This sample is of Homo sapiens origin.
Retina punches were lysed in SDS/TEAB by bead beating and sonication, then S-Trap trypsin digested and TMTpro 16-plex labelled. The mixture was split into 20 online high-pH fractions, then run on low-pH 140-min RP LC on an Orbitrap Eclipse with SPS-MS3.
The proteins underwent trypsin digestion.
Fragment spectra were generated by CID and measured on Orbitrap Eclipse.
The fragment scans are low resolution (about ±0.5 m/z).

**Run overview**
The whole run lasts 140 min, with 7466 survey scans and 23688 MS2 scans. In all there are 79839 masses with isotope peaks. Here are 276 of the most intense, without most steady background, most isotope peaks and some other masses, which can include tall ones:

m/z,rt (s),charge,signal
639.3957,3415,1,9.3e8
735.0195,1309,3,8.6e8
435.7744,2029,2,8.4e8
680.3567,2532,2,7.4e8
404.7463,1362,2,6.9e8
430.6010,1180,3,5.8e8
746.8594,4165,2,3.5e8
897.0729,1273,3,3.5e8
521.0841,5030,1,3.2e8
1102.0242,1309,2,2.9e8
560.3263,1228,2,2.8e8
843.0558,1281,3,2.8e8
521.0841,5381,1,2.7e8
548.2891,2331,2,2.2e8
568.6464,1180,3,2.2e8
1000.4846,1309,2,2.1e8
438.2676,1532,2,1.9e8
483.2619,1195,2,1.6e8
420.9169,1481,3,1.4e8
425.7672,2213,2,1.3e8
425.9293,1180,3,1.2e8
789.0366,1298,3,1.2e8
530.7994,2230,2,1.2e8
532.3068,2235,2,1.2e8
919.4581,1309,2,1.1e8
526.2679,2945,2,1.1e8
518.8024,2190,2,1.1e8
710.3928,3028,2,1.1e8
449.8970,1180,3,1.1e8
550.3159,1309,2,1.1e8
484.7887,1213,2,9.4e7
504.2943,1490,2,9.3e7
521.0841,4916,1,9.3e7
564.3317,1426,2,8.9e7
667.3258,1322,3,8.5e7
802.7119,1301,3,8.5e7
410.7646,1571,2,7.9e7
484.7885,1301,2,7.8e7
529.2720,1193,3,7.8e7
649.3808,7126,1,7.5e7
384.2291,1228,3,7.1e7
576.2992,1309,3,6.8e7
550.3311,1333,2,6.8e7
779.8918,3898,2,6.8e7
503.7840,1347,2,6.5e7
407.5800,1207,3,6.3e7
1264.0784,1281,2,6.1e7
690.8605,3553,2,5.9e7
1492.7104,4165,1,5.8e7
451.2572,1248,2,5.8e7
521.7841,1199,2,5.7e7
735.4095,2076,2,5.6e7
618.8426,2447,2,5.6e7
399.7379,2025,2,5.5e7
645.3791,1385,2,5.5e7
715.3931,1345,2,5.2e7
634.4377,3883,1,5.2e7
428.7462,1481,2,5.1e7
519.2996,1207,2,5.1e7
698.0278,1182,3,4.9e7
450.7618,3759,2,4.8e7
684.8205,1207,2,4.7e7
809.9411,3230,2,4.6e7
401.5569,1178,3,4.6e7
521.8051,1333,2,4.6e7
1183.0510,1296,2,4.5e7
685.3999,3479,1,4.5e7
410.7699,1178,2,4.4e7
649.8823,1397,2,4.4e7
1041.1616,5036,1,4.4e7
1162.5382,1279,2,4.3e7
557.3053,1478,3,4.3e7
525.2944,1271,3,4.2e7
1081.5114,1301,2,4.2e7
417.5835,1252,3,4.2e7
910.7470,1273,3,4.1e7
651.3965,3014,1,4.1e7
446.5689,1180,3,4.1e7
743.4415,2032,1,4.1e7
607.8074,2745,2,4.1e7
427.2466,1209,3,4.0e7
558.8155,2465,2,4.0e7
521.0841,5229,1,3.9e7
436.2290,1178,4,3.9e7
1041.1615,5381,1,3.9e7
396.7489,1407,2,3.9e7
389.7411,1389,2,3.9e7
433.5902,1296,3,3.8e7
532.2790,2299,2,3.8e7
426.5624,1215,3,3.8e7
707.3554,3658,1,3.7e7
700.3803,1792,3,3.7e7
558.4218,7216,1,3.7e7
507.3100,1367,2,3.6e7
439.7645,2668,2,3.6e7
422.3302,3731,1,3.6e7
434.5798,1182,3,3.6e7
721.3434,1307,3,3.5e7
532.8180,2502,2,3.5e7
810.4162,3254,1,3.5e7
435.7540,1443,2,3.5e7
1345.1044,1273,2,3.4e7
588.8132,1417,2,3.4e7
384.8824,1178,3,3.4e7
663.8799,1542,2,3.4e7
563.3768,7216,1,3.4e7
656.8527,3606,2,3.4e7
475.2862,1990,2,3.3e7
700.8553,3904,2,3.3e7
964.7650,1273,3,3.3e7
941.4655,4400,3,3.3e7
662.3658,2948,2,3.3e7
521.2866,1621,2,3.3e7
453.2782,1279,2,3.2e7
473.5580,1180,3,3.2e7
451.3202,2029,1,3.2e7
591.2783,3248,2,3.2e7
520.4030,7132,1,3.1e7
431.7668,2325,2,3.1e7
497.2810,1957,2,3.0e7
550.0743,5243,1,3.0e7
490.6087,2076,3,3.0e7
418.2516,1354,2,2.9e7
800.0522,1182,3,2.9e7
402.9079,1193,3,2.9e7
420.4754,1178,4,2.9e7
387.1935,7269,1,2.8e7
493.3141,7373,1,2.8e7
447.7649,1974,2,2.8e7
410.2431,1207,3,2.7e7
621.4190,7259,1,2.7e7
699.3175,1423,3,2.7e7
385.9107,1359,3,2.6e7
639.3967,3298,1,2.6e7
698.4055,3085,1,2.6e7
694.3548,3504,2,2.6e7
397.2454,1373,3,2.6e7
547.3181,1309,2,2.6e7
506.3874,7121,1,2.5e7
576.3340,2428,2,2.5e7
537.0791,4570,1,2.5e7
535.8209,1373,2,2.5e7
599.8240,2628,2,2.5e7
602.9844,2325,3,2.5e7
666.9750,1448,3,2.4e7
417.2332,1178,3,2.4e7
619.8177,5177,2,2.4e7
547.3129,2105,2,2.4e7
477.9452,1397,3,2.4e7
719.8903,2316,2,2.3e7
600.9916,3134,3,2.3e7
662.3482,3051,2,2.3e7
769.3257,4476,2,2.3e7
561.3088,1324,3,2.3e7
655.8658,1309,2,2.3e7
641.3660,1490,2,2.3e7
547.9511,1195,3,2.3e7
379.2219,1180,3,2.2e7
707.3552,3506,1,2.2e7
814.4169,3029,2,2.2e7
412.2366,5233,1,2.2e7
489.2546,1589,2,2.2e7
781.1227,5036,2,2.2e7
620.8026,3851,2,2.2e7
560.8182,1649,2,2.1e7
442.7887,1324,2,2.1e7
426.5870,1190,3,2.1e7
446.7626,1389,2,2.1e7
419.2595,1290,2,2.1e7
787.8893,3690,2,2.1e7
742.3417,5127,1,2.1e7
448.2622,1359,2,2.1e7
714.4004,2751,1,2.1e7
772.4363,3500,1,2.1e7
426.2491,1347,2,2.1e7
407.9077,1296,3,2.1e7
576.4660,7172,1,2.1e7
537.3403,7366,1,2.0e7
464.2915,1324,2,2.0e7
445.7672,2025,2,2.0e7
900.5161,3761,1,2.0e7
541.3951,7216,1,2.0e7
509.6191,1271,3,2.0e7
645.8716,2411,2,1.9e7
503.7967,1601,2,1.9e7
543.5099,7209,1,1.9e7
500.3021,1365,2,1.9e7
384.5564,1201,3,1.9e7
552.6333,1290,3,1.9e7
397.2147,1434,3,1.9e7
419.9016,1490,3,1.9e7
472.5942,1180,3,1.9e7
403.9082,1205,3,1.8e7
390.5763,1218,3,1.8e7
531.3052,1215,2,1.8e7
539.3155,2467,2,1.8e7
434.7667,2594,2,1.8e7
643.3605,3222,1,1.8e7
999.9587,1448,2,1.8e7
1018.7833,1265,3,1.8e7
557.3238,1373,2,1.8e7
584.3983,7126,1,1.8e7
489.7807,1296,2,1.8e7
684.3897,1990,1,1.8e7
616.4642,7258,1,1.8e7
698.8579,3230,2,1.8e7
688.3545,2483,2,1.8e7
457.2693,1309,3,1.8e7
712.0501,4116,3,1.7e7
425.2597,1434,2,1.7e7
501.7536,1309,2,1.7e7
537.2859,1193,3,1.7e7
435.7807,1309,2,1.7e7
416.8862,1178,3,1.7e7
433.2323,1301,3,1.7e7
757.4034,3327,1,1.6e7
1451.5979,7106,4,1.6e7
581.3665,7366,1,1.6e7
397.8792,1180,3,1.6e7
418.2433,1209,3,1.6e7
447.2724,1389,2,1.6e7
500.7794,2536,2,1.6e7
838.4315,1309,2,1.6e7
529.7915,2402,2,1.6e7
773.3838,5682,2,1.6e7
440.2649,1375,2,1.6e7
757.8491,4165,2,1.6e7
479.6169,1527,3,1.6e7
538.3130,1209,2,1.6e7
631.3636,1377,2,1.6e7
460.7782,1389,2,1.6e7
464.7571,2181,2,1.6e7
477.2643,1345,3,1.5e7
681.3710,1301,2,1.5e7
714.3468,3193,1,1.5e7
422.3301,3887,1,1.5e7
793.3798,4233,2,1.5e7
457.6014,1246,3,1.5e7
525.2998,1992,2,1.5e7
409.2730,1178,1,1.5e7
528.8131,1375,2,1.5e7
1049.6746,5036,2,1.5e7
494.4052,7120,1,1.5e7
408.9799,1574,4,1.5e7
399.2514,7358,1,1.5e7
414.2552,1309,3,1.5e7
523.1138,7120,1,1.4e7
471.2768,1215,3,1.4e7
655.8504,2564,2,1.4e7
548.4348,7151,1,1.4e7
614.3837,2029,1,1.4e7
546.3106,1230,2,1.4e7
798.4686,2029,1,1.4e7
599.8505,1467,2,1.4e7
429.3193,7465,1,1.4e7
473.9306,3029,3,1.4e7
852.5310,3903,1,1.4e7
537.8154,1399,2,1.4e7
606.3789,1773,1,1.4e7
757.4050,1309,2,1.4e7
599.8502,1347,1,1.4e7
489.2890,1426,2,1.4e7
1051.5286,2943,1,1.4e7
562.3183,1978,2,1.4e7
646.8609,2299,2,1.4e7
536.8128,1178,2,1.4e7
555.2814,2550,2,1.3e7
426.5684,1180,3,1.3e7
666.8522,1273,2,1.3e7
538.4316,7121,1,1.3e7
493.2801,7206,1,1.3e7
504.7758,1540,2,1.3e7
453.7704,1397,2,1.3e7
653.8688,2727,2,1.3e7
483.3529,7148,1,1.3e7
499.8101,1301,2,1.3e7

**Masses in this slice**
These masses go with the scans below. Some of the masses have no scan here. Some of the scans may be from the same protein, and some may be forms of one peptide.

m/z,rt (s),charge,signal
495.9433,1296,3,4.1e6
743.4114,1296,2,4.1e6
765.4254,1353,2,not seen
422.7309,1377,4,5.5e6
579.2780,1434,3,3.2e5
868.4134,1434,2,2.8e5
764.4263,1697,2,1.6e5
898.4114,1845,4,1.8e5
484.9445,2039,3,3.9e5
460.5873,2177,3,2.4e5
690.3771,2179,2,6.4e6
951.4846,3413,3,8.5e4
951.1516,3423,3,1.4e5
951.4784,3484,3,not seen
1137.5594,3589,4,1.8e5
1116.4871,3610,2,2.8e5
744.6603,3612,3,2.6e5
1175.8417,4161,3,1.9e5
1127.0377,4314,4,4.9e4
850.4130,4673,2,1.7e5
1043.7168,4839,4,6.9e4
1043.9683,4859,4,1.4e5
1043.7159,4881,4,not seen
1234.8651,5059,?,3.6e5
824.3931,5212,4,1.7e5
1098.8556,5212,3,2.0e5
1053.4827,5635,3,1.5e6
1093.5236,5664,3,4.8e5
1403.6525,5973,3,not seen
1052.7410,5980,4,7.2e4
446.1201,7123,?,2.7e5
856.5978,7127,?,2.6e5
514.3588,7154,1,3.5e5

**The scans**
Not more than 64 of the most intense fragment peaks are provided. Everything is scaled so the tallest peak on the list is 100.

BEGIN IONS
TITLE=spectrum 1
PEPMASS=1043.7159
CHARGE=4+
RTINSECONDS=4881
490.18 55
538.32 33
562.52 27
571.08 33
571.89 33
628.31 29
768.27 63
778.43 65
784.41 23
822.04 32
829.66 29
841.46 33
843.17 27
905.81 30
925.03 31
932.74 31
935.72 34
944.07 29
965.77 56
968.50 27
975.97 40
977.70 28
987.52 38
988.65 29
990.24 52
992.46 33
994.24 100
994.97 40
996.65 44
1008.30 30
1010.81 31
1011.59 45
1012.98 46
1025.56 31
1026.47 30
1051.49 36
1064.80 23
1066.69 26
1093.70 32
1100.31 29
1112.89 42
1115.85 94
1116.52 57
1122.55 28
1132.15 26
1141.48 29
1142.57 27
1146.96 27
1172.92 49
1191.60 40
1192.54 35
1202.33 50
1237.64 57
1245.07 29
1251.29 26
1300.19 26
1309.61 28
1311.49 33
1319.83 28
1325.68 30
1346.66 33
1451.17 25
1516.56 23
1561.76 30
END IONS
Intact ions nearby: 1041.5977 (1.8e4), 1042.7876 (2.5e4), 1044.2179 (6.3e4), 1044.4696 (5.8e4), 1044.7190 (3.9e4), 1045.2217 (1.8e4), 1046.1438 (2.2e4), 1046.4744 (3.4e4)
Matched peaks: 538.32: y2 +SK(+304.21), 768.27: y4 +DD, 1141.48: y7 +PFE, 628.31: y8++ +N, 994.24: y17++, 1115.85: y19++ +PF, 1172.92: y20++ +N, 1245.07: y22++ +SG, 490.18: b2 +(+304.21)-GQ, 1051.49: b7, 1237.64: b8 +W, 1093.70: b17++, 1516.56: b27++, 1300.19: b22-H2O++, 1309.61: y23++ or y9-NH3
Top candidate: (+304.21)-GQPYATEWSDDESGNPFGGSETN(+0.98)GGANPFEDDSK(+304.21)
Confidence: 0.55
Competing matches: (+304.21)-GQPYATEWSDDESGN(+0.98)PFGGSETNGGANPFEDDSK(+304.21), 0.05
The fragments leave the site open.
From: Protein kinase C and casein kinase substrate in neurons protein 1 (PACSIN1, Q9BY11), if the peptide is right

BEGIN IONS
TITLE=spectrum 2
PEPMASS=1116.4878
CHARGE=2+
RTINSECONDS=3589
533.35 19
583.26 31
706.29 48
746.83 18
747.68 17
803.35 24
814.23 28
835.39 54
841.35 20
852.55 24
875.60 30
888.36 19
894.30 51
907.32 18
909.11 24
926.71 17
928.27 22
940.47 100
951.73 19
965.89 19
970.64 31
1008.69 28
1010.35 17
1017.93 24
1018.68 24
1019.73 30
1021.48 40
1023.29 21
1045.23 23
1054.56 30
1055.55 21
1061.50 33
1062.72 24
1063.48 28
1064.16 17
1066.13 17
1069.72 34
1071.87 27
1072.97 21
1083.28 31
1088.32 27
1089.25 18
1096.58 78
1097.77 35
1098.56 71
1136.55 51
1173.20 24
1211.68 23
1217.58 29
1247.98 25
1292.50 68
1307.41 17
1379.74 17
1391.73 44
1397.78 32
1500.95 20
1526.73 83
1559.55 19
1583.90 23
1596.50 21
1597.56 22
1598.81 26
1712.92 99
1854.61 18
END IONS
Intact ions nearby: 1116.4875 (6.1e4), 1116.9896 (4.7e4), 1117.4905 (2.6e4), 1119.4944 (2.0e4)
Matched peaks: 706.29: y7, 835.39: y8 +E, 1021.48: y10 +SV, 1136.55: y11 +D, 1292.50: y13 +GV, 1391.73: y14 +V, 583.26: b2 +(+304.21)-DY, 841.35: b4 +EE, 940.47: b5 +V, 1096.58: b7 +GV, 1211.68: b8 +D, 1397.78: b10 +SV, 1526.73: b11 +E, 1583.90: b12 +G, 1712.92: b13 +E, 1217.58: y12-H2O, 1379.74: b10-H2O, 1097.77: b7 13C
Top candidate: (+304.21)-DYEEVGVDSVEGEGEEEG
Confidence: 0.99
From: Tubulin alpha-1A chain (TUBA1A, Q71U36) (or a close relative)

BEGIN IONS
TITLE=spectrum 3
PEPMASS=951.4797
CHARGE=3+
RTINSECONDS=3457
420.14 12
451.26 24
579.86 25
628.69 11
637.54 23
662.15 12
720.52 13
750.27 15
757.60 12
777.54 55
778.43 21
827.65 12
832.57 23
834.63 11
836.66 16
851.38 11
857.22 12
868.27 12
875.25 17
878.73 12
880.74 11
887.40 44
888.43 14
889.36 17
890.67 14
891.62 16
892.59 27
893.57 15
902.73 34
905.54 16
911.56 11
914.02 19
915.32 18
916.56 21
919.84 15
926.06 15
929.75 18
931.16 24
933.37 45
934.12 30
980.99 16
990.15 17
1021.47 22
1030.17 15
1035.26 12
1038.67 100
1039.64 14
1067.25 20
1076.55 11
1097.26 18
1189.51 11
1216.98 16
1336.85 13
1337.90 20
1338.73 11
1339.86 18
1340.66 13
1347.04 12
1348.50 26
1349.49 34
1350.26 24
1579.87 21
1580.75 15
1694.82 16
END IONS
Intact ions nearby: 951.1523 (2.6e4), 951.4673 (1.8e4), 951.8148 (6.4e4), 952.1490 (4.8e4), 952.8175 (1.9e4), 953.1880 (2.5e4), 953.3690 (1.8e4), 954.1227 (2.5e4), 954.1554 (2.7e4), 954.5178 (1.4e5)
Matched peaks: 451.26: y1 +K(+304.21), 720.52: y4 +PTA, 777.54: y5 +G, 892.59: y6 +D, 1021.47: y7 +E, 579.86: y8++ +H, 637.54: y9++ +N(+0.98), 832.57: y12++ +FQD, 1076.55: b7, 1336.85: b9 +IF, 1579.87: b11 +QD, 1694.82: b12 +N(+0.98), 916.56: b13++ +H, 980.99: b14++ +E, 1038.67: b15++ +D, 1067.25: b16++ +G, 778.43: y5 13C, 893.57: y6 13C, 1580.75: b11 13C
Top candidate: (+304.21)-DQVTAQEIFQDN(+0.98)HEDGPTAK(+304.21)
Confidence: 0.90
Competing matches: (+304.21)-DQVTAQEIFQ(+0.98)DNHEDGPTAK(+304.21), 0.05
The fragments leave the site open.
From: X-ray repair cross-complementing protein 5 (XRCC5, P13010)

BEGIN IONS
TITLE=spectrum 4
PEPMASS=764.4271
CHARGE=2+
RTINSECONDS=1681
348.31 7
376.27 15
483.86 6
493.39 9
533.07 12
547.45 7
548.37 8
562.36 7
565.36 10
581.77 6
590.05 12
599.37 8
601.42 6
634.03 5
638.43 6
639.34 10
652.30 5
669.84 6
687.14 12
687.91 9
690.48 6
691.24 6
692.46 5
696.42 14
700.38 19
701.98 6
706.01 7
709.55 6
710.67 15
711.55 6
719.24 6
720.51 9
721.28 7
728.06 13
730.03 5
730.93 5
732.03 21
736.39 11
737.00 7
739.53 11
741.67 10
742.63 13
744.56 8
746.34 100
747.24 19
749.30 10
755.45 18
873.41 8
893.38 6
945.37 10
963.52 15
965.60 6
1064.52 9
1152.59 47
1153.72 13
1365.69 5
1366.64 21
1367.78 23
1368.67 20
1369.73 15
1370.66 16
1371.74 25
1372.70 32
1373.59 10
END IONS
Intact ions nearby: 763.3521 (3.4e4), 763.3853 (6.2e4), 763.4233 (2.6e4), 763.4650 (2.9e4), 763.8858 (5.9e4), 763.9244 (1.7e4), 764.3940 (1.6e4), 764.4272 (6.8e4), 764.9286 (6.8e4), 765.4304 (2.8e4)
Matched peaks: 565.36: y5, 652.30: y6 +S, 739.53: y7 +S, 1152.59: y11, 376.27: b1 +(+304.21)-A, 601.42: b3 +PQ, 963.52: b7, 547.45: y5-H2O, 548.37: y5-NH3, 945.37: b7-H2O, 348.31: a1, 755.45: precursor-H2O++, 1153.72: y11 13C
Top candidate: (+304.21)-APQTSSSPPPVR
Confidence: 0.99
From: Serine/arginine repetitive matrix protein 1 (SRRM1, Q8IYB3)

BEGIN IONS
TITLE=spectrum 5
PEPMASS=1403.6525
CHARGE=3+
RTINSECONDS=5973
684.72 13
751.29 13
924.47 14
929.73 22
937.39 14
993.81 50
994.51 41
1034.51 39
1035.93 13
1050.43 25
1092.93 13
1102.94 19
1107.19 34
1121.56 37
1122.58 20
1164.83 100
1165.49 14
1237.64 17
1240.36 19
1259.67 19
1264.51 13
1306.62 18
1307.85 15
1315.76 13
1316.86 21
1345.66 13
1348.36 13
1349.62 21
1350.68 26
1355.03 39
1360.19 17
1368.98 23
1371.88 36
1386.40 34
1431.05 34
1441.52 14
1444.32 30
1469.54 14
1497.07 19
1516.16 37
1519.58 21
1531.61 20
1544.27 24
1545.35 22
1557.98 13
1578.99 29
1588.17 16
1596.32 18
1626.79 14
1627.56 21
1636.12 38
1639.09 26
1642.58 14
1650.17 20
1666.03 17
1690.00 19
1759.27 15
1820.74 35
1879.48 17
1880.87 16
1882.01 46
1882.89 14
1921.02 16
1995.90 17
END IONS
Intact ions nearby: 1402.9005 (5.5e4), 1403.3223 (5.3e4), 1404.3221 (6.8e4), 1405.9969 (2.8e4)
Matched peaks: 937.39: y5, 1034.51: y6 +P, 1121.56: y7 +S, 1349.62: y9 +LD, 1880.87: y14, 1995.90: y15 +N(+0.98), 1666.03: y26++, 751.29: b9++, 993.81: b13++, 1050.43: b14++ +I, 1107.19: b15++ +L, 1164.83: b16++ +N(+0.98), 1544.27: b23++, 1588.17: b24++ +S, 1636.12: b25++ +P, 1122.58: y7 13C
Top candidate: (+304.21)-EHFC(+57.02)DYTEDELNEILN(+0.98)GMDEVLDSPEDLEK(+304.21) at M+1
Confidence: 0.65
Competing matches: (+304.21)-EHFC(+57.02)DYTEDELN(+0.98)EILNGMDEVLDSPEDLEK(+304.21) at M+1, 0.10
From: Ankyrin-2 (ANK2, Q01484), if the peptide is right

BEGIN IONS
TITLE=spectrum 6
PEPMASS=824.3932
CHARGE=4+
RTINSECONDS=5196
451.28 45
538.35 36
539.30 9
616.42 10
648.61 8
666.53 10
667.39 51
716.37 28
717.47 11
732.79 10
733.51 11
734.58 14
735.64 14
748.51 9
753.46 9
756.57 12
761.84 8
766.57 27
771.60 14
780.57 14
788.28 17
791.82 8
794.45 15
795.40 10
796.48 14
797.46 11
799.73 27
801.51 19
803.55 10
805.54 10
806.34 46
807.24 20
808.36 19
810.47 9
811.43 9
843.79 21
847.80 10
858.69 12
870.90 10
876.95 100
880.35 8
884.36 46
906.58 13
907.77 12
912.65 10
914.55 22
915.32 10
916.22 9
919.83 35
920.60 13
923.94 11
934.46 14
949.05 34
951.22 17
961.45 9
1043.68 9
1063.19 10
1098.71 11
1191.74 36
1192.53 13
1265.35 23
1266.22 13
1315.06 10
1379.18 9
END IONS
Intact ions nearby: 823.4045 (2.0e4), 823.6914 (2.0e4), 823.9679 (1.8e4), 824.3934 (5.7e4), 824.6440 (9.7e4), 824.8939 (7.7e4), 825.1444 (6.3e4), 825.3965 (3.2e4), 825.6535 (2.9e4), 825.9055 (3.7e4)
Matched peaks: 451.28: y1 +K(+304.21), 538.35: y2 +S, 667.39: y3 +E, 766.57: y4 +V, 734.58: y11++, 884.36: y14++ +ADL, 716.37: b12++, 914.55: b16++, 1063.19: b19++ +PSL, 1098.71: b20++ +A, 1191.74: b22++ +AD, 1265.35: b23++ +F, 1315.06: b24++ +V, 1379.18: b25++ +E, 748.51: y4-H2O, 539.30: y2 13C
Top candidate: SHC(+57.02)IAEVENDEM(+15.99)PADLPSLAADFVESK(+304.21)
Confidence: 0.85
From: Albumin (ALB, P02768)

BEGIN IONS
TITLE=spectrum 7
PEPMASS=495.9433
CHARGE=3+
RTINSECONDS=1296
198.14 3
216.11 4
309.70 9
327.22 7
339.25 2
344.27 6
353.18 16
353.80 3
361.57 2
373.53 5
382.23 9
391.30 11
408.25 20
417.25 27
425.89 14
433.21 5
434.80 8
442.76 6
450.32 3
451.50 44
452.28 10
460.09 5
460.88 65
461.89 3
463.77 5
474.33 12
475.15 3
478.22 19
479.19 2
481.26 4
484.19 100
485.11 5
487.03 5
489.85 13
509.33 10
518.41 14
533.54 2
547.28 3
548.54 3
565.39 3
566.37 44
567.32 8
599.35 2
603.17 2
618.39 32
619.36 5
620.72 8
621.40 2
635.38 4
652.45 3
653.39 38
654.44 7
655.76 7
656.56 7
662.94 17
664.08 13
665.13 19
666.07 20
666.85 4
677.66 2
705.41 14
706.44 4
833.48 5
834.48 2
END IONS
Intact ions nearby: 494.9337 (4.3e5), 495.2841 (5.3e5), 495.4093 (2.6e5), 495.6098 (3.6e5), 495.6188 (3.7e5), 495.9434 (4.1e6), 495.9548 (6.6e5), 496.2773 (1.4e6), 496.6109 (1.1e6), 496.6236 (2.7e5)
Matched peaks: 451.50: y1 +K(+304.21), 566.37: y2 +D, 653.39: y3 +S, 391.30: y4++ +Q, 434.80: y5++ +S, 433.21: b1 +(+304.21)-Q, 547.28: b3 +GG, 618.39: b4 +A, 309.70: b4++, 705.41: b5 +S, 353.18: b5++, 833.48: b6 +Q, 417.25: b6++, 460.88: b7++ +S, 635.38: y3-H2O, 382.23: y4-H2O++, 425.89: y5-H2O++, 408.25: b6-H2O++, 509.33: b8-H2O++, 518.41: b8++ or y8-H2O++, 567.32: y2 13C, 619.36: b4 13C, 654.44: y3 13C, 706.44: b5 13C, 834.48: b6 13C
Top candidate: (+304.21)-QGGASQSDK(+304.21)
Confidence: 0.99
From: Solute carrier family 2, facilitated glucose transporter member 1 (SLC2A1, P11166)

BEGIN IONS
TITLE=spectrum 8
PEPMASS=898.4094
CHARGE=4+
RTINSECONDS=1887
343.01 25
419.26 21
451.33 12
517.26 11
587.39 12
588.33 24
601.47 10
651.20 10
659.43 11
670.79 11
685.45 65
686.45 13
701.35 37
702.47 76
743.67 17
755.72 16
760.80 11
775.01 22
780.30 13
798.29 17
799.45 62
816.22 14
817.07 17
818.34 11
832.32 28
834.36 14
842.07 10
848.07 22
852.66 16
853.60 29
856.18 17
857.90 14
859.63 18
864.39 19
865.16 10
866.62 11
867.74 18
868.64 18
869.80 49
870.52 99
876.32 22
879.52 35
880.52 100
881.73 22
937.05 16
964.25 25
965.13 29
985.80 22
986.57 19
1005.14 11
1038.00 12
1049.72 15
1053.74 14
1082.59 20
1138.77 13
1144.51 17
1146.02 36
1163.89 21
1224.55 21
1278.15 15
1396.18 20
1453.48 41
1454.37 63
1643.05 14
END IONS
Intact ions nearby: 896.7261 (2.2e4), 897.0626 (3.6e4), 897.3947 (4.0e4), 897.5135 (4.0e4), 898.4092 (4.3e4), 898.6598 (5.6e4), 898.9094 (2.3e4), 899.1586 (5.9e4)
Matched peaks: 451.33: y1 +K(+304.21), 588.33: y2 +H, 685.45: y3 +P, 702.47: y21+++, 1138.77: y24++ +GGG, 879.52: b6, 1144.51: b8 +QH, 601.47: b9++ +G, 1396.18: b31++, 1453.48: b32++ +D, 686.45: y3 13C
Top candidate: (+304.21)-TDN(+0.98)AGDQHGGGGGGGGGAGAAGGGGGGENYDDPHK(+304.21)
Confidence: 0.70
From: Heterogeneous nuclear ribonucleoprotein L (HNRNPL, P14866), if the peptide is right

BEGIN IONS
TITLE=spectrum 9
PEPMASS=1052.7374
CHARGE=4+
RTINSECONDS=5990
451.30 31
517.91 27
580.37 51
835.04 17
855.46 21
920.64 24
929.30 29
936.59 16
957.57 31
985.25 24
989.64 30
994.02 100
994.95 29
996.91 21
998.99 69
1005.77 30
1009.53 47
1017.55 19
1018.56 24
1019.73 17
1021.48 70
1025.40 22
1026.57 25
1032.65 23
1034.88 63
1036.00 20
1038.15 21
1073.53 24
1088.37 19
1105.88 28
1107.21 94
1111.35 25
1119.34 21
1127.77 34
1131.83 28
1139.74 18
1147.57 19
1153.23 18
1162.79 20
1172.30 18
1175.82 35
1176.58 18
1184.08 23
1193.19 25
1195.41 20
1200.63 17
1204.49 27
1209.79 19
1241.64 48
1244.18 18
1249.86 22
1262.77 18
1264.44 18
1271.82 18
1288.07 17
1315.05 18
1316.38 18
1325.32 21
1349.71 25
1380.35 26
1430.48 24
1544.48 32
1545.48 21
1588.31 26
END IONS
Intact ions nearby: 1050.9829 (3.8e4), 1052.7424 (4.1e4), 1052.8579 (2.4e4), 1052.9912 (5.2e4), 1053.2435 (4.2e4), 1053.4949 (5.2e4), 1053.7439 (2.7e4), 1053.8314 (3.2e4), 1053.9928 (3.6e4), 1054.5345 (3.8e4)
Matched peaks: 451.30: y1 +K(+304.21), 580.37: y2 +E, 1034.88: y6, 517.91: y6++, 1349.71: y9 +LDS, 1175.82: y18++, 994.02: b13++, 1107.21: b15++ +IL, 1193.19: b17++ +N(+0.98)G, 1316.38: b19++ +MD, 1430.48: b21++ +EV, 1544.48: b23++ +LD, 1017.55: y6-NH3, 989.64: y15-H2O++, 1184.08: b17-H2O++, 1036.00: y6 13C
Top candidate: (+304.21)-EHFC(+57.02)DYTEDELNEILN(+0.98)GMDEVLDSPEDLEK(+304.21)
Confidence: 0.75
From: Ankyrin-2 (ANK2, Q01484), if the peptide is right

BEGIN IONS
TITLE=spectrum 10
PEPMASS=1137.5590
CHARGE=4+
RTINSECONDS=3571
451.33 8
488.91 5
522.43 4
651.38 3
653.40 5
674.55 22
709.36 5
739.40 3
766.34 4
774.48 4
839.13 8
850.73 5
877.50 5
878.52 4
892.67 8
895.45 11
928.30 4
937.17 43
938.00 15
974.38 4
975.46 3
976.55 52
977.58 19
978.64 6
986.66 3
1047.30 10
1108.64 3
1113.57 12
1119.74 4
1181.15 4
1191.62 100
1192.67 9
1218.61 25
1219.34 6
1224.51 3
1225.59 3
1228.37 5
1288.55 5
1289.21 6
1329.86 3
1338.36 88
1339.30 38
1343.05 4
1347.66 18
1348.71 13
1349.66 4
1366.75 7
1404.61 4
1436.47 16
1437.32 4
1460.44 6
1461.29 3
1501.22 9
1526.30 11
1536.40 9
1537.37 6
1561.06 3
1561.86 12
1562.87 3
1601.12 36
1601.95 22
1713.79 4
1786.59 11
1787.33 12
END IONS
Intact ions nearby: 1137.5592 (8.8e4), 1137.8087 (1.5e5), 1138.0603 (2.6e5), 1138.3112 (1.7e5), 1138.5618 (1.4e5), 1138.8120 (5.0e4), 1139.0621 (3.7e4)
Matched peaks: 451.33: y1 +K(+304.21), 522.43: y2 +A, 651.38: y3 +E, 766.34: y4 +D, 895.45: y5 +E, 1347.66: y9, 674.55: y9++, 774.48: y11++ +AE, 839.13: y12++ +E, 937.17: y14++ +PV, 986.66: y15++ +V, 1228.37: y19++, 1343.05: y21++ +TE, 1460.44: y23++ +PH, 1786.59: y29++, 1191.62: y29+++, 709.36: b4, 976.55: b7 +PAV, 1047.30: b17++, 1288.55: b21++, 1338.36: b22++ +V, 1436.47: b24++ +PV, 1536.40: b26++ +EA, 1601.12: b27++ +E, 977.58: b7 13C, 1348.71: y9 13C
Top candidate: (+304.21)-STSEPAVPPEEAEPHTEPEEQVPVEAEPQNIEDEAK(+304.21)
Confidence: 0.99
From: Aspartyl/asparaginyl beta-hydroxylase (ASPH, Q12797)

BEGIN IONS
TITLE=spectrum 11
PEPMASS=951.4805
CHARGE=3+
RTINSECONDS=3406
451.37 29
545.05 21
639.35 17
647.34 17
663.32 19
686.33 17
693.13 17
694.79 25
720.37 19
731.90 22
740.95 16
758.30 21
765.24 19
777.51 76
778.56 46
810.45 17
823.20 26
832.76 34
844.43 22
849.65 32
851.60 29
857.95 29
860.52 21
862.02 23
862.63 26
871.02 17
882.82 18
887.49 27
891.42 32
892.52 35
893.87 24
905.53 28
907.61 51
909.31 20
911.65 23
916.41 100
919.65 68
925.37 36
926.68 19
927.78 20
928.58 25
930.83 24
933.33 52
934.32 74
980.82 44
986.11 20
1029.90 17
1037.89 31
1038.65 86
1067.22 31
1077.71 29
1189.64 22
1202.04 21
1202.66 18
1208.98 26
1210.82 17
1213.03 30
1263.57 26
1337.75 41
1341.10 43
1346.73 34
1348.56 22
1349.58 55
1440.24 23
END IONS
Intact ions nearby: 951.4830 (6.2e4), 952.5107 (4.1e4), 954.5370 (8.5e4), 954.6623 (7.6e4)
The same precursor as scan 3. The peaks in common include that scan's b14++, b15++, b16++, y1, y4, y5, y6 and y12++.
Matched peaks: 451.37: y1 +K(+304.21), 720.37: y4 +PTA, 777.51: y5 +G, 892.52: y6 +D, 694.79: y10++, 832.76: y12++ +FQ, 647.34: b3 +(+304.21)-DQV, 1189.64: b8, 916.41: b13++, 980.82: b14++ +E, 1038.65: b15++ +D, 1067.22: b16++ +G, 1202.04: b19++ +PTA, 907.61: b13-H2O++, 778.56: y5 13C
Top candidate: (+304.21)-DQVTAQEIFQDN(+0.98)HEDGPTAK(+304.21)
Confidence: 0.50
Competing matches: (+304.21)-DQVTAQ(+0.98)EIFQDNHEDGPTAK(+304.21), 0.05; (+304.21)-DQVTAQEIFQ(+0.98)DNHEDGPTAK(+304.21), 0.05
The fragments leave the site open.
From: X-ray repair cross-complementing protein 5 (XRCC5, P13010), if the peptide is right

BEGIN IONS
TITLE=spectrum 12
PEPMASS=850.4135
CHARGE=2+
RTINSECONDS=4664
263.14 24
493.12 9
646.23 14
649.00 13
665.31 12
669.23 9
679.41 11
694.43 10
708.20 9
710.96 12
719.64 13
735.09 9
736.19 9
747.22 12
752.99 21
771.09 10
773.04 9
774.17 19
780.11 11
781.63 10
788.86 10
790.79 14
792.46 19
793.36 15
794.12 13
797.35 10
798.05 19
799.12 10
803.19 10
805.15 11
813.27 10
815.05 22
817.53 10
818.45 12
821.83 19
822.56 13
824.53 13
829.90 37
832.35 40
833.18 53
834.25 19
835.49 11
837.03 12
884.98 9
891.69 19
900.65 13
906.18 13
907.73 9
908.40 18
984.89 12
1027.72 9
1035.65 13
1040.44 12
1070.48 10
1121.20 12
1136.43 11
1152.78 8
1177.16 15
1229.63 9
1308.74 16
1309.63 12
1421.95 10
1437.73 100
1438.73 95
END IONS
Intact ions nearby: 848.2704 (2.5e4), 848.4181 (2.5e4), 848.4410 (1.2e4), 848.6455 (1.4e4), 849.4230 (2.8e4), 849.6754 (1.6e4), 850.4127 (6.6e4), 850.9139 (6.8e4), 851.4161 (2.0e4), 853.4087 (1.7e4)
Matched peaks: 263.14: y2 +PF, 665.31: y6, 908.40: y8 +NE, 679.41: b3 +(+304.21)-TC(+57.02)L, 792.46: b4 +L, 1035.65: b6 +NE, 1136.43: b7 +T, 1308.74: b9 +GD, 1437.73: b10 +E, 1309.63: b9 13C, 1438.73: b10 13C
Top candidate: (+304.21)-TC(+57.02)LLNETGDEPF
Confidence: 0.99
From: Glutamine synthetase (GLUL, P15104)

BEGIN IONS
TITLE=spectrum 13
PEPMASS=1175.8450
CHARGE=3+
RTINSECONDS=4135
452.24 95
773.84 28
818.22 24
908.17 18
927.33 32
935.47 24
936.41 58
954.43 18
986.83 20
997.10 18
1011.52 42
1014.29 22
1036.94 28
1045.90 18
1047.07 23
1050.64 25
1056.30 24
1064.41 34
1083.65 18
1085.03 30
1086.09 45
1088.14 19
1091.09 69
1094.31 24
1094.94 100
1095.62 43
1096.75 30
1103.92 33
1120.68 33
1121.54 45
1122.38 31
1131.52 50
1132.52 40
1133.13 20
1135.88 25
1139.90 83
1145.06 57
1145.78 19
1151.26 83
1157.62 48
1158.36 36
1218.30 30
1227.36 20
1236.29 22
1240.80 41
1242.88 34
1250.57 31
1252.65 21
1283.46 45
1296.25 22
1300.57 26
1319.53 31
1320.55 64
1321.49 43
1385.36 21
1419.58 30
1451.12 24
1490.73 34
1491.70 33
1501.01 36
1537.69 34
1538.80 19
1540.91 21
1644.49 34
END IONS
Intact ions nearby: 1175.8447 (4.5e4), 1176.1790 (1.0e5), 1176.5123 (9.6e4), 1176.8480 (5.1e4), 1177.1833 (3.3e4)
Matched peaks: 1319.53: y11, 452.24: b1 +(+304.21)-F, 936.41: b6, 1050.64: b8 +GG, 1121.54: b9 +A, 1490.73: b13, 954.43: b19++, 1103.92: b23++, 1236.29: b25++ +YT, 1300.57: b26++ +E, 1644.49: b32++, 1122.38: b9 13C, 1491.70: b13 13C
Top candidate: (+304.21)-FPSGN(+0.98)QGGAGPSQGSGGGTGGSVYTEDNDDDLYG
Confidence: 0.40
Competing matches: (+304.21)-FPSGNQ(+0.98)GGAGPSQGSGGGTGGSVYTEDNDDDLYG, 0.10
The fragments leave the site open.
From: Transitional endoplasmic reticulum ATPase (VCP, P55072), if the peptide is right

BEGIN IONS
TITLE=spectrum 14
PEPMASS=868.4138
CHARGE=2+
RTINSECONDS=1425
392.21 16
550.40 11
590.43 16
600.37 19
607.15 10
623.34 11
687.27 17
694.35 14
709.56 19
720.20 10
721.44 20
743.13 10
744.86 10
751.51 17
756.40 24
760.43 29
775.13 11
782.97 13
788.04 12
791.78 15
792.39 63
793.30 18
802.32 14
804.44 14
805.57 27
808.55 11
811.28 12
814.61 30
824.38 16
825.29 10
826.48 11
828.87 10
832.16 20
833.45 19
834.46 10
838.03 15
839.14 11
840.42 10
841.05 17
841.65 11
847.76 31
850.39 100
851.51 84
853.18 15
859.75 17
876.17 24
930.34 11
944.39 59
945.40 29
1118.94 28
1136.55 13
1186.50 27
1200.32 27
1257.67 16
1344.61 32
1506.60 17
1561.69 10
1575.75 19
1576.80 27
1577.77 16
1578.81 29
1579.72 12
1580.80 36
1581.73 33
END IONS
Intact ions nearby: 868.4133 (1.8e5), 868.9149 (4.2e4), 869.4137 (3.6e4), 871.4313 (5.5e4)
Matched peaks: 600.37: y5, 687.27: y6 +S, 944.39: y8 +PC(+57.02), 1186.50: y11 +GNA, 1257.67: y12 +A, 1344.61: y13 +S, 392.21: b1 +(+304.21)-S, 550.40: b3 +SA, 721.44: b5 +GN, 792.39: b6 +A, 1136.55: b9 +PC(+57.02)S, 1561.69: b13, 793.30: b6 13C, 945.40: y8 13C
Top candidate: (+304.21)-SSAGNAPC(+57.02)SPC(+57.02)PAR
Confidence: 0.99
From: Ephrin type-B receptor 6 (EPHB6, O15197)

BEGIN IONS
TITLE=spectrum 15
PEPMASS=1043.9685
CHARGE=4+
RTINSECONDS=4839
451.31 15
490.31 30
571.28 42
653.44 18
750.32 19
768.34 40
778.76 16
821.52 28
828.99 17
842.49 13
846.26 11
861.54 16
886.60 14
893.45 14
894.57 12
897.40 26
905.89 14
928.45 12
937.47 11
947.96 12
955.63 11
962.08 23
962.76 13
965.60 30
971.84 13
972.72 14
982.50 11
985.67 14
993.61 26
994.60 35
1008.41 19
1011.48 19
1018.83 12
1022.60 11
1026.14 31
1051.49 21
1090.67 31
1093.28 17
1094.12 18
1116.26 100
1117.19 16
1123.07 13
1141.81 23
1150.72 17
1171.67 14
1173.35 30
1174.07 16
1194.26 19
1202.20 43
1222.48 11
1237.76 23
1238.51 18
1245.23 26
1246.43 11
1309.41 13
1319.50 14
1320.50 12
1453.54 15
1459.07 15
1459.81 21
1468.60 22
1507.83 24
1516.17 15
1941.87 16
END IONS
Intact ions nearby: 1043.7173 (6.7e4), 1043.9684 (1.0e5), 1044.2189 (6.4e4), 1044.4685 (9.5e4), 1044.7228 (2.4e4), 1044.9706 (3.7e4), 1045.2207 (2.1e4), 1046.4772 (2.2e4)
Matched peaks: 451.31: y1 +K(+304.21), 653.44: y3 +DS, 768.34: y4 +D, 897.40: y5 +E, 571.28: y7++ +PF, 828.99: y13++, 893.45: y14++ +E, 965.60: y16++ +GS, 1116.26: y19++ +PFG, 1173.35: y20++ +N, 1245.23: y22++ +SG, 1468.60: y26++, 490.31: b2 +(+304.21)-GQ, 750.32: b4 +PY, 821.52: b5 +A, 1051.49: b7 +TE, 1941.87: b15, 1150.72: b19++, 1194.26: b20++ +S, 1516.17: b27++, 1238.51: y8-NH3, 1459.07: b26++ or y26-H2O++
Top candidate: (+304.21)-GQPYATEWSDDESGNPFGGSETN(+0.98)GGANPFEDDSK(+304.21) at M+1
Confidence: 0.80
Competing matches: (+304.21)-GQPYATEWSDDESGNPFGGSETNGGAN(+0.98)PFEDDSK(+304.21) at M+1, 0.05
From: Protein kinase C and casein kinase substrate in neurons protein 1 (PACSIN1, Q9BY11)

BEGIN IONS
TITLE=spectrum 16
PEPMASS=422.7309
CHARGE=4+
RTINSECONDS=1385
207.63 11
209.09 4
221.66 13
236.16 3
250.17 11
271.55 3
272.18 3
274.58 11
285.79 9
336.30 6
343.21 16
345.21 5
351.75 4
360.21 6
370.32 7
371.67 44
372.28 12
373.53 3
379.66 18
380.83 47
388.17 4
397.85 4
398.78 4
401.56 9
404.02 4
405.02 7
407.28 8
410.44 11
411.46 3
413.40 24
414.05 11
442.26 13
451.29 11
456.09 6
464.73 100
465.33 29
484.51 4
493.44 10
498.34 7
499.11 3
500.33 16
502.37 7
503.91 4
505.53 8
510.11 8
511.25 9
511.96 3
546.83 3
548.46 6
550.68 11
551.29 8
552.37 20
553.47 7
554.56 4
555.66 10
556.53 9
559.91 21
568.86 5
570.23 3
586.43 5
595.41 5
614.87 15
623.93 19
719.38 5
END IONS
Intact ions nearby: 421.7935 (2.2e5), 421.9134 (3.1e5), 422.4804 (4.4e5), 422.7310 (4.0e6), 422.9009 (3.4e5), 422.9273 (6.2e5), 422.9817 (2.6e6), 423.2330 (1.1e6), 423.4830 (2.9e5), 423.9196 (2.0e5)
Matched peaks: 451.29: y1 +K(+304.21), 552.37: y2 +T, 380.83: y4++ +AH, 502.37: y6++ +QD, 595.41: y8++ +AD, 623.93: y9++ +G, 442.26: b1 +(+304.21)-H, 221.66: b1++, 250.17: b2++ +G, 570.23: b3 +A, 285.79: b3++, 343.21: b4++ +D, 464.73: b6++ +QD, 500.33: b7++ +A, 413.40: b9+++ +HT, 559.91: y7++ or b8-H2O++, 553.47: y2 13C
Top candidate: (+304.21)-HGADQDAHTK(+304.21)
Confidence: 0.99
From: Ankyrin-2 (ANK2, Q01484)

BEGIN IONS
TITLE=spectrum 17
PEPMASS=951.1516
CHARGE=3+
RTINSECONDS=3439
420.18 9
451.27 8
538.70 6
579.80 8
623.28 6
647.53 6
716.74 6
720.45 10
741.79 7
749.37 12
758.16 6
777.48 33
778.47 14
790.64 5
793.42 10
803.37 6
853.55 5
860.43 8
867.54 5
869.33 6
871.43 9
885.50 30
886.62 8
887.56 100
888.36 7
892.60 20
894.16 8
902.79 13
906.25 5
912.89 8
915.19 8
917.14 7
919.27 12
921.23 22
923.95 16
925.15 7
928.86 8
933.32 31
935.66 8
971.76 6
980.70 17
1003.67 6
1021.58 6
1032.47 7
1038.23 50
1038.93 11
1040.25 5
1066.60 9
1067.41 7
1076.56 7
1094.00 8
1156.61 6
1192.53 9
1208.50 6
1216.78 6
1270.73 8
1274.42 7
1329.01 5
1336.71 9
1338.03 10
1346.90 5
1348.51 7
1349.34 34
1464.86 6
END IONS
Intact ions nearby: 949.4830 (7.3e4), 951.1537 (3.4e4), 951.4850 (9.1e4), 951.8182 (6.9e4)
Compared with scan 3, the neutral mass is about 0.98 Da lighter. Recurring here: scan 3's b14++, b15++, y1, y4, y5, y6, y7 and y8++.
Matched peaks: 451.27: y1 +K(+304.21), 623.28: y3 +TA, 720.45: y4 +P, 777.48: y5 +G, 892.60: y6 +D, 1021.58: y7 +E, 579.80: y8++ +H, 1216.78: y19++, 420.18: b1 +(+304.21)-D, 1076.56: b7, 1336.71: b9 +IF, 1464.86: b10 +Q, 790.64: b11++ +D, 980.70: b14++ +NHE, 1038.23: b15++ +D, 1066.60: b16++ +G, 749.37: y11-H2O++, 1094.00: y17-H2O++, 1156.61: b18-H2O++, 1192.53: b19-NH3++ or b19-H2O++, 778.47: y5 13C
Top candidate: (+304.21)-DQVTAQEIFQDNHEDGPTAK(+304.21)
Confidence: 0.99
From: X-ray repair cross-complementing protein 5 (XRCC5, P13010)

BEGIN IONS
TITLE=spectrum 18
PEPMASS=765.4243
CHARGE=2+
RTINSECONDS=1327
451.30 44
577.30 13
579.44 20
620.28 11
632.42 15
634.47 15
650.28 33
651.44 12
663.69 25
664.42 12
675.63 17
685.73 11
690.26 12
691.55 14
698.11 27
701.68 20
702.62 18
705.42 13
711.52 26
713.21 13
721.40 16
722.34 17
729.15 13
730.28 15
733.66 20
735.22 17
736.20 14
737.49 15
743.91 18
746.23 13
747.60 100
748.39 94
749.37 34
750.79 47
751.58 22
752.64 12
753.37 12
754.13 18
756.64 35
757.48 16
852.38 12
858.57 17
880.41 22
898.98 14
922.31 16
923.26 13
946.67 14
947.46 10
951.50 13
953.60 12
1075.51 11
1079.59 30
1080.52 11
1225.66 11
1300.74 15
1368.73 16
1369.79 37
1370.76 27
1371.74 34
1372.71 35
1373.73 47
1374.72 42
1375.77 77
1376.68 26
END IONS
Matched peaks: 451.30: y1 +K(+304.21), 579.44: y2 +Q, 650.28: y3 +A, 953.60: y6 +SSE, 577.30: b3 +(+304.21)-GSQ, 664.42: b4 +S, 880.41: b6 +SE, 951.50: b7 +A, 1079.59: b8 +Q, 632.42: y3-H2O, 756.64: precursor-H2O++, 651.44: y3 13C, 1080.52: b8 13C
Top candidate: (+304.21)-GSQSSEAQK(+304.21)
Confidence: 0.90
From: Nucleolar protein 9 (NOP9, Q86U38)

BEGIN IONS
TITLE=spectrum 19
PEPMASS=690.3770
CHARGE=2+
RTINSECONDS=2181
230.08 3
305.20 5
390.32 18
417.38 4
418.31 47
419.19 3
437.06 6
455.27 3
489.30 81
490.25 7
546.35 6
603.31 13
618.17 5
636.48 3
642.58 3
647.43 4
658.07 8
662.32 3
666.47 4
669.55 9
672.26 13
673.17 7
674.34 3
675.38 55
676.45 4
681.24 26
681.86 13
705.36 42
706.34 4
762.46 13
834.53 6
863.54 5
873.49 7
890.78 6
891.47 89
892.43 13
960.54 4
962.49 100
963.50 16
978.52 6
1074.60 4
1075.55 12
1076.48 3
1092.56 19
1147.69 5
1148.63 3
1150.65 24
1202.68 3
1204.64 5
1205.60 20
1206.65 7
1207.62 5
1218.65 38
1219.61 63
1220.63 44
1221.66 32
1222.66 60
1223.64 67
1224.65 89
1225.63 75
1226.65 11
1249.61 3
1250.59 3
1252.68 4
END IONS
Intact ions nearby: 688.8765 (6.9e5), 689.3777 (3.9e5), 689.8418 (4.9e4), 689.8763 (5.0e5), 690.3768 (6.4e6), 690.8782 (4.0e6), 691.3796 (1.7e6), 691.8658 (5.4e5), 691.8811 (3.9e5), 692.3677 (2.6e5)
Matched peaks: 705.36: y6, 834.53: y7 +E, 891.47: y8 +G, 962.49: y9 +A, 418.31: b1 +(+304.21)-L, 546.35: b3 +AG, 675.38: b4 +E, 762.46: b5 +S, 978.52: b7 +ES, 1092.56: b8 +N, 1205.60: b9 +L, 960.54: b7-H2O, 1074.60: b8-H2O, 1075.55: b8-NH3, 390.32: a1, 647.43: a4, 863.54: a6, 489.30: y4 or b2, 681.24: precursor-H2O++, 419.19: b1 13C, 676.45: b4 13C, 706.34: y6 13C, 892.43: y8 13C, 963.50: y9 13C, 1076.48: b8-NH3 13C, 1206.65: b9 13C
Top candidate: (+304.21)-LAGESESNLR
Confidence: 0.99
From: Transitional endoplasmic reticulum ATPase (VCP, P55072)

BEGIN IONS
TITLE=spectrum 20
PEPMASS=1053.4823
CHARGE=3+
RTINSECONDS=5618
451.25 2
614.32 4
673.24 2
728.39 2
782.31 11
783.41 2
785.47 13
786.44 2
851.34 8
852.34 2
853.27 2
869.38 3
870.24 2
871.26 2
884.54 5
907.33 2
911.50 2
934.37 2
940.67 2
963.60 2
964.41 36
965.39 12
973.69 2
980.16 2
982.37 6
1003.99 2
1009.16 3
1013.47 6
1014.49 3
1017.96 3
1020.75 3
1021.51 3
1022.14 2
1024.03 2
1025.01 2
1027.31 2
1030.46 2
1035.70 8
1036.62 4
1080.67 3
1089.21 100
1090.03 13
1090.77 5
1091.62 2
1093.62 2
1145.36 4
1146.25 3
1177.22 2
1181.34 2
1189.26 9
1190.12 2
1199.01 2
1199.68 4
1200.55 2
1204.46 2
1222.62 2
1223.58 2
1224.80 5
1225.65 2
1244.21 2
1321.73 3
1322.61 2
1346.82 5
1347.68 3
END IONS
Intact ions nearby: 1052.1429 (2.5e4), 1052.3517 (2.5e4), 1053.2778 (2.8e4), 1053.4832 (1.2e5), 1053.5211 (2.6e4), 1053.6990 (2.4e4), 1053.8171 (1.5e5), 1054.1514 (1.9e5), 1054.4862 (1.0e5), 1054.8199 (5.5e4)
Matched peaks: 614.32: y2 +YK(+304.21), 785.47: y4 +GN, 884.54: y5 +V, 1199.68: y7 +WE, 940.67: y13++, 1089.21: y16++ +APE, 1189.26: y18++ +SL, 1224.80: y19++ +A, 782.31: b7, 869.38: b8 +S, 982.37: b9 +L, 851.34: b8-H2O, 964.41: b9-H2O, 783.41: b7 13C, 786.44: y4 13C, 852.34: b8-H2O 13C, 870.24: b8 13C, 965.39: b9-H2O 13C, 1200.55: y7 13C
Top candidate: (+42.01)-SSSYDEASLAPEETTDSFWEVGNYK(+304.21)
Confidence: 0.99
From: Protein kinase C and casein kinase substrate in neurons protein 1 (PACSIN1, Q9BY11)

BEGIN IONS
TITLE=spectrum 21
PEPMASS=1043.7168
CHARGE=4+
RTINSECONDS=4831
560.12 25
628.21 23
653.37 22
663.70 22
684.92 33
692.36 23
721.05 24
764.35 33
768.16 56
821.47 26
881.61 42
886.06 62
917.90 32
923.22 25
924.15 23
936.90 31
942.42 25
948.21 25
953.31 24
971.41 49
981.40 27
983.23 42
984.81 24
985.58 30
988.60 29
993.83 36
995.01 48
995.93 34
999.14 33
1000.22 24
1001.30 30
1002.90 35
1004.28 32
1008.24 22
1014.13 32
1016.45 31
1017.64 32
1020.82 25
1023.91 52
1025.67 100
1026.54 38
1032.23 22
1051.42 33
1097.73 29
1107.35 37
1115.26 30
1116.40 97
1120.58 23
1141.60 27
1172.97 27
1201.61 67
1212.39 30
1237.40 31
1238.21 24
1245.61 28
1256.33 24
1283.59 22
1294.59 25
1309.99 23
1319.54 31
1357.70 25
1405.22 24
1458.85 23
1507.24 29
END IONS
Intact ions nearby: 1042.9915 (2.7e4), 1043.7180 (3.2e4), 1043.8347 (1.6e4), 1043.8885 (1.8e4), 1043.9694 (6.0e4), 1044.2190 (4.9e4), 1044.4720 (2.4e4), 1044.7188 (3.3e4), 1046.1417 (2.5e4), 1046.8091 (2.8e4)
Matched peaks: 653.37: y3 +DSK(+304.21), 768.16: y4 +D, 1141.60: y7 +PFE, 628.21: y8++ +N, 692.36: y10++ +GA, 721.05: y11++ +G, 993.83: y17++, 1116.40: y19++ +PF, 1172.97: y20++ +N, 1201.61: y21++ +G, 1309.99: y23++ +ES, 821.47: b5, 1051.42: b7 +TE, 1357.70: b23-H2O++, 1507.24: b27-H2O++
Top candidate: (+304.21)-GQPYATEWSDDESGNPFGGSETN(+0.98)GGANPFEDDSK(+304.21)
Confidence: 0.80
From: Protein kinase C and casein kinase substrate in neurons protein 1 (PACSIN1, Q9BY11), if the peptide is right

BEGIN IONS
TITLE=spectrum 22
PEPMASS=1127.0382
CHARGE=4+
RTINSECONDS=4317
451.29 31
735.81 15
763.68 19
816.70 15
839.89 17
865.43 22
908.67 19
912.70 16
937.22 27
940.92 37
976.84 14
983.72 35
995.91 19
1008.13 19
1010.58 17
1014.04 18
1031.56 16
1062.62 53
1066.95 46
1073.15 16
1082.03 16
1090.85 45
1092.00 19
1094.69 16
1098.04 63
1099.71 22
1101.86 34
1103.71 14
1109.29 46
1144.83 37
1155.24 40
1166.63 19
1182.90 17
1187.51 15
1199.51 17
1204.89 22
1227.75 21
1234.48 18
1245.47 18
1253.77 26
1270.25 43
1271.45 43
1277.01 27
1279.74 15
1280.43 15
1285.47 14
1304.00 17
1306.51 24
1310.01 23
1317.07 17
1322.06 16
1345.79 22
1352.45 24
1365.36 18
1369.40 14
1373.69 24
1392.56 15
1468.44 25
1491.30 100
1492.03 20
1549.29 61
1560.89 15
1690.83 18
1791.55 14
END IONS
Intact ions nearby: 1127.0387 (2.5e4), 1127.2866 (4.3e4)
Matched peaks: 451.29: y1 +K(+304.21), 1392.56: y23++, 995.91: b17++, 1031.56: b18++ +A, 1082.03: b19++ +T, 1492.03: b26++, 1549.29: b27++ +D, 1690.83: b29++ +PW, 1073.15: b19-H2O++
Top candidate: (+304.21)-ADC(+57.02)PPGN(+0.98)PAPTSNHGPDATEAEEDFVDPWTVQTSSAK(+304.21)
Confidence: 0.15
Competing matches: (+304.21)-ADC(+57.02)PPGNPAPTSN(+0.98)HGPDATEAEEDFVDPWTVQTSSAK(+304.21), 0.10; (+304.21)-ADC(+57.02)PPGNPAPTSNHGPDATEAEEDFVDPWTVQTSSAK(+304.21) at M+1, 0.05
Either deamidation, or the instrument picked a heavier isotope.
From: Tryptophan--tRNA ligase, cytoplasmic (WARS1, P23381), if the peptide is right

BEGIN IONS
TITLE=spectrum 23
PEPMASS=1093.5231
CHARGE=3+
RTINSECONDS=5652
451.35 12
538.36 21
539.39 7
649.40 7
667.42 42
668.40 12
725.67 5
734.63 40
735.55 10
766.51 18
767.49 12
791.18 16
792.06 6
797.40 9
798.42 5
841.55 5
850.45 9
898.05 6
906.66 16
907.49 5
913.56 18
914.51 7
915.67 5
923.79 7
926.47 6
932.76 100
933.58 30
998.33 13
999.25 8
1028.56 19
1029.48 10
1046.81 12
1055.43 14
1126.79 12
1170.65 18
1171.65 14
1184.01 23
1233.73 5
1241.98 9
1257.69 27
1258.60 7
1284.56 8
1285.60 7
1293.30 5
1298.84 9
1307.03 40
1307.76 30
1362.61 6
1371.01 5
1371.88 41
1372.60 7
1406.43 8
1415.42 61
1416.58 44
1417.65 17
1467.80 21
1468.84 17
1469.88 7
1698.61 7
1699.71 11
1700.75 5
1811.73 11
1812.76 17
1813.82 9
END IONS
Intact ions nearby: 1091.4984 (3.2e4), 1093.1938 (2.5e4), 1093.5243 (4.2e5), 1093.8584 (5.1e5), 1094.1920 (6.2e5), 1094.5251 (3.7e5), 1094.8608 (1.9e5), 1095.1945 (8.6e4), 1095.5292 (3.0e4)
Relative to scan 6, the neutral mass is about 16.00 Da lighter. Recurring here: scan 6's y1, y2, y3, y4 and y11++. Moved by the same mass, divided by the ion's charge: that scan's b16++ to 906.66, b19++ to 1055.43, b22++ to 1184.01, b24++ to 1307.03.
Matched peaks: 451.35: y1 +K(+304.21), 538.36: y2 +S, 667.42: y3 +E, 766.51: y4 +V, 913.56: y5 +F, 1028.56: y6 +D, 1170.65: y8 +AA, 1467.80: y11 +PSL, 734.63: y11++, 791.18: y12++ +L, 932.76: y15++ +PAD, 1241.98: y20++, 797.40: b7, 926.47: b8 +E, 1284.56: b11 +NDE, 1415.42: b12 +M, 1698.61: b15 +PAD, 1811.73: b16 +L, 906.66: b16++, 1055.43: b19++ +PSL, 1184.01: b22++ +AAD, 1307.03: b24++ +FV, 649.40: y3-H2O, 998.33: y16++ or b18++, 539.39: y2 13C, 668.40: y3 13C, 798.42: b7 13C, 914.51: y5 13C, 1029.48: y6 13C, 1171.65: y8 13C, 1285.60: b11 13C, 1416.58: b12 13C, 1468.84: y11 13C
Top candidate: SHC(+57.02)IAEVENDEMPADLPSLAADFVESK(+304.21)
Confidence: 0.99
From: Albumin (ALB, P02768)

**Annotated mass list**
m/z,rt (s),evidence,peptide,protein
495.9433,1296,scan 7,(+304.21)-QGGASQSDK(+304.21),SLC2A1
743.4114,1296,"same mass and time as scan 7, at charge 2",(+304.21)-QGGASQSDK(+304.21),SLC2A1
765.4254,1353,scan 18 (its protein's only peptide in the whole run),(+304.21)-GSQSSEAQK(+304.21),NOP9 (rests on one peptide)
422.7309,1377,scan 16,(+304.21)-HGADQDAHTK(+304.21),ANK2
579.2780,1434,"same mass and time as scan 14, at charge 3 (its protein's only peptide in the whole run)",(+304.21)-SSAGNAPC(+57.02)SPC(+57.02)PAR,EPHB6 (rests on one peptide)
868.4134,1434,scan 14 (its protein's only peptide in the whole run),(+304.21)-SSAGNAPC(+57.02)SPC(+57.02)PAR,EPHB6 (rests on one peptide)
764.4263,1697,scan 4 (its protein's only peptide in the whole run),(+304.21)-APQTSSSPPPVR,SRRM1 (rests on one peptide)
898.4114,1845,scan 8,(+304.21)-TDN(+0.98)AGDQHGGGGGGGGGAGAAGGGGGGENYDDPHK(+304.21) (uncertain),"HNRNPL, if the peptide is right"
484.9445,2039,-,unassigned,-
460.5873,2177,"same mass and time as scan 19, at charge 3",(+304.21)-LAGESESNLR,VCP
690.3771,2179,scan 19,(+304.21)-LAGESESNLR,VCP
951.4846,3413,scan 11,(+304.21)-DQVTAQEIFQDN(+0.98)HEDGPTAK(+304.21) (uncertain),"XRCC5, if the peptide is right"
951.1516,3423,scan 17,(+304.21)-DQVTAQEIFQDNHEDGPTAK(+304.21),XRCC5
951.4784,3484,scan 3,(+304.21)-DQVTAQEIFQDN(+0.98)HEDGPTAK(+304.21) (site uncertain),XRCC5
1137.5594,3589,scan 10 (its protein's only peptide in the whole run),(+304.21)-STSEPAVPPEEAEPHTEPEEQVPVEAEPQNIEDEAK(+304.21),ASPH (rests on one peptide)
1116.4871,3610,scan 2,(+304.21)-DYEEVGVDSVEGEGEEEG,TUBA1A (or a close relative)
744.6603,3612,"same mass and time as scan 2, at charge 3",(+304.21)-DYEEVGVDSVEGEGEEEG,TUBA1A (or a close relative)
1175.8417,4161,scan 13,(+304.21)-FPSGN(+0.98)QGGAGPSQGSGGGTGGSVYTEDNDDDLYG (only a guess),"VCP, if the peptide is right"
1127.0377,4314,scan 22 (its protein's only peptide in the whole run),(+304.21)-ADC(+57.02)PPGN(+0.98)PAPTSNHGPDATEAEEDFVDPWTVQTSSAK(+304.21) (only a guess),"WARS1, if the peptide is right (rests on one peptide)"
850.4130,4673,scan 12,(+304.21)-TC(+57.02)LLNETGDEPF,GLUL
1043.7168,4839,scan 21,(+304.21)-GQPYATEWSDDESGNPFGGSETN(+0.98)GGANPFEDDSK(+304.21) (uncertain),"PACSIN1, if the peptide is right"
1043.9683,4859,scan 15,(+304.21)-GQPYATEWSDDESGNPFGGSETN(+0.98)GGANPFEDDSK(+304.21) at M+1 (uncertain),PACSIN1
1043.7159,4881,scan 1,(+304.21)-GQPYATEWSDDESGNPFGGSETN(+0.98)GGANPFEDDSK(+304.21) (uncertain),"PACSIN1, if the peptide is right"
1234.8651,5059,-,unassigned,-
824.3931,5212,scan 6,SHC(+57.02)IAEVENDEM(+15.99)PADLPSLAADFVESK(+304.21),ALB
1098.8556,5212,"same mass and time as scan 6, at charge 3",SHC(+57.02)IAEVENDEM(+15.99)PADLPSLAADFVESK(+304.21),ALB
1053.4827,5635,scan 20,(+42.01)-SSSYDEASLAPEETTDSFWEVGNYK(+304.21),PACSIN1
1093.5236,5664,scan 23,SHC(+57.02)IAEVENDEMPADLPSLAADFVESK(+304.21),ALB
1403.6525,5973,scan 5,(+304.21)-EHFC(+57.02)DYTEDELNEILN(+0.98)GMDEVLDSPEDLEK(+304.21) at M+1 (uncertain),"ANK2, if the peptide is right"
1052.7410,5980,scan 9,(+304.21)-EHFC(+57.02)DYTEDELNEILN(+0.98)GMDEVLDSPEDLEK(+304.21) (uncertain),"ANK2, if the peptide is right"
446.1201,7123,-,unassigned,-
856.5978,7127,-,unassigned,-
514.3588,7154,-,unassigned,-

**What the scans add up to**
- Scans 15 and 20: 2 peptides of Protein kinase C and casein kinase substrate in neurons protein 1 (PACSIN1, Q9BY11). These scans cover residues 2-26 and 353-386 of its 444 residues. Scans 1 and 21 may belong here too.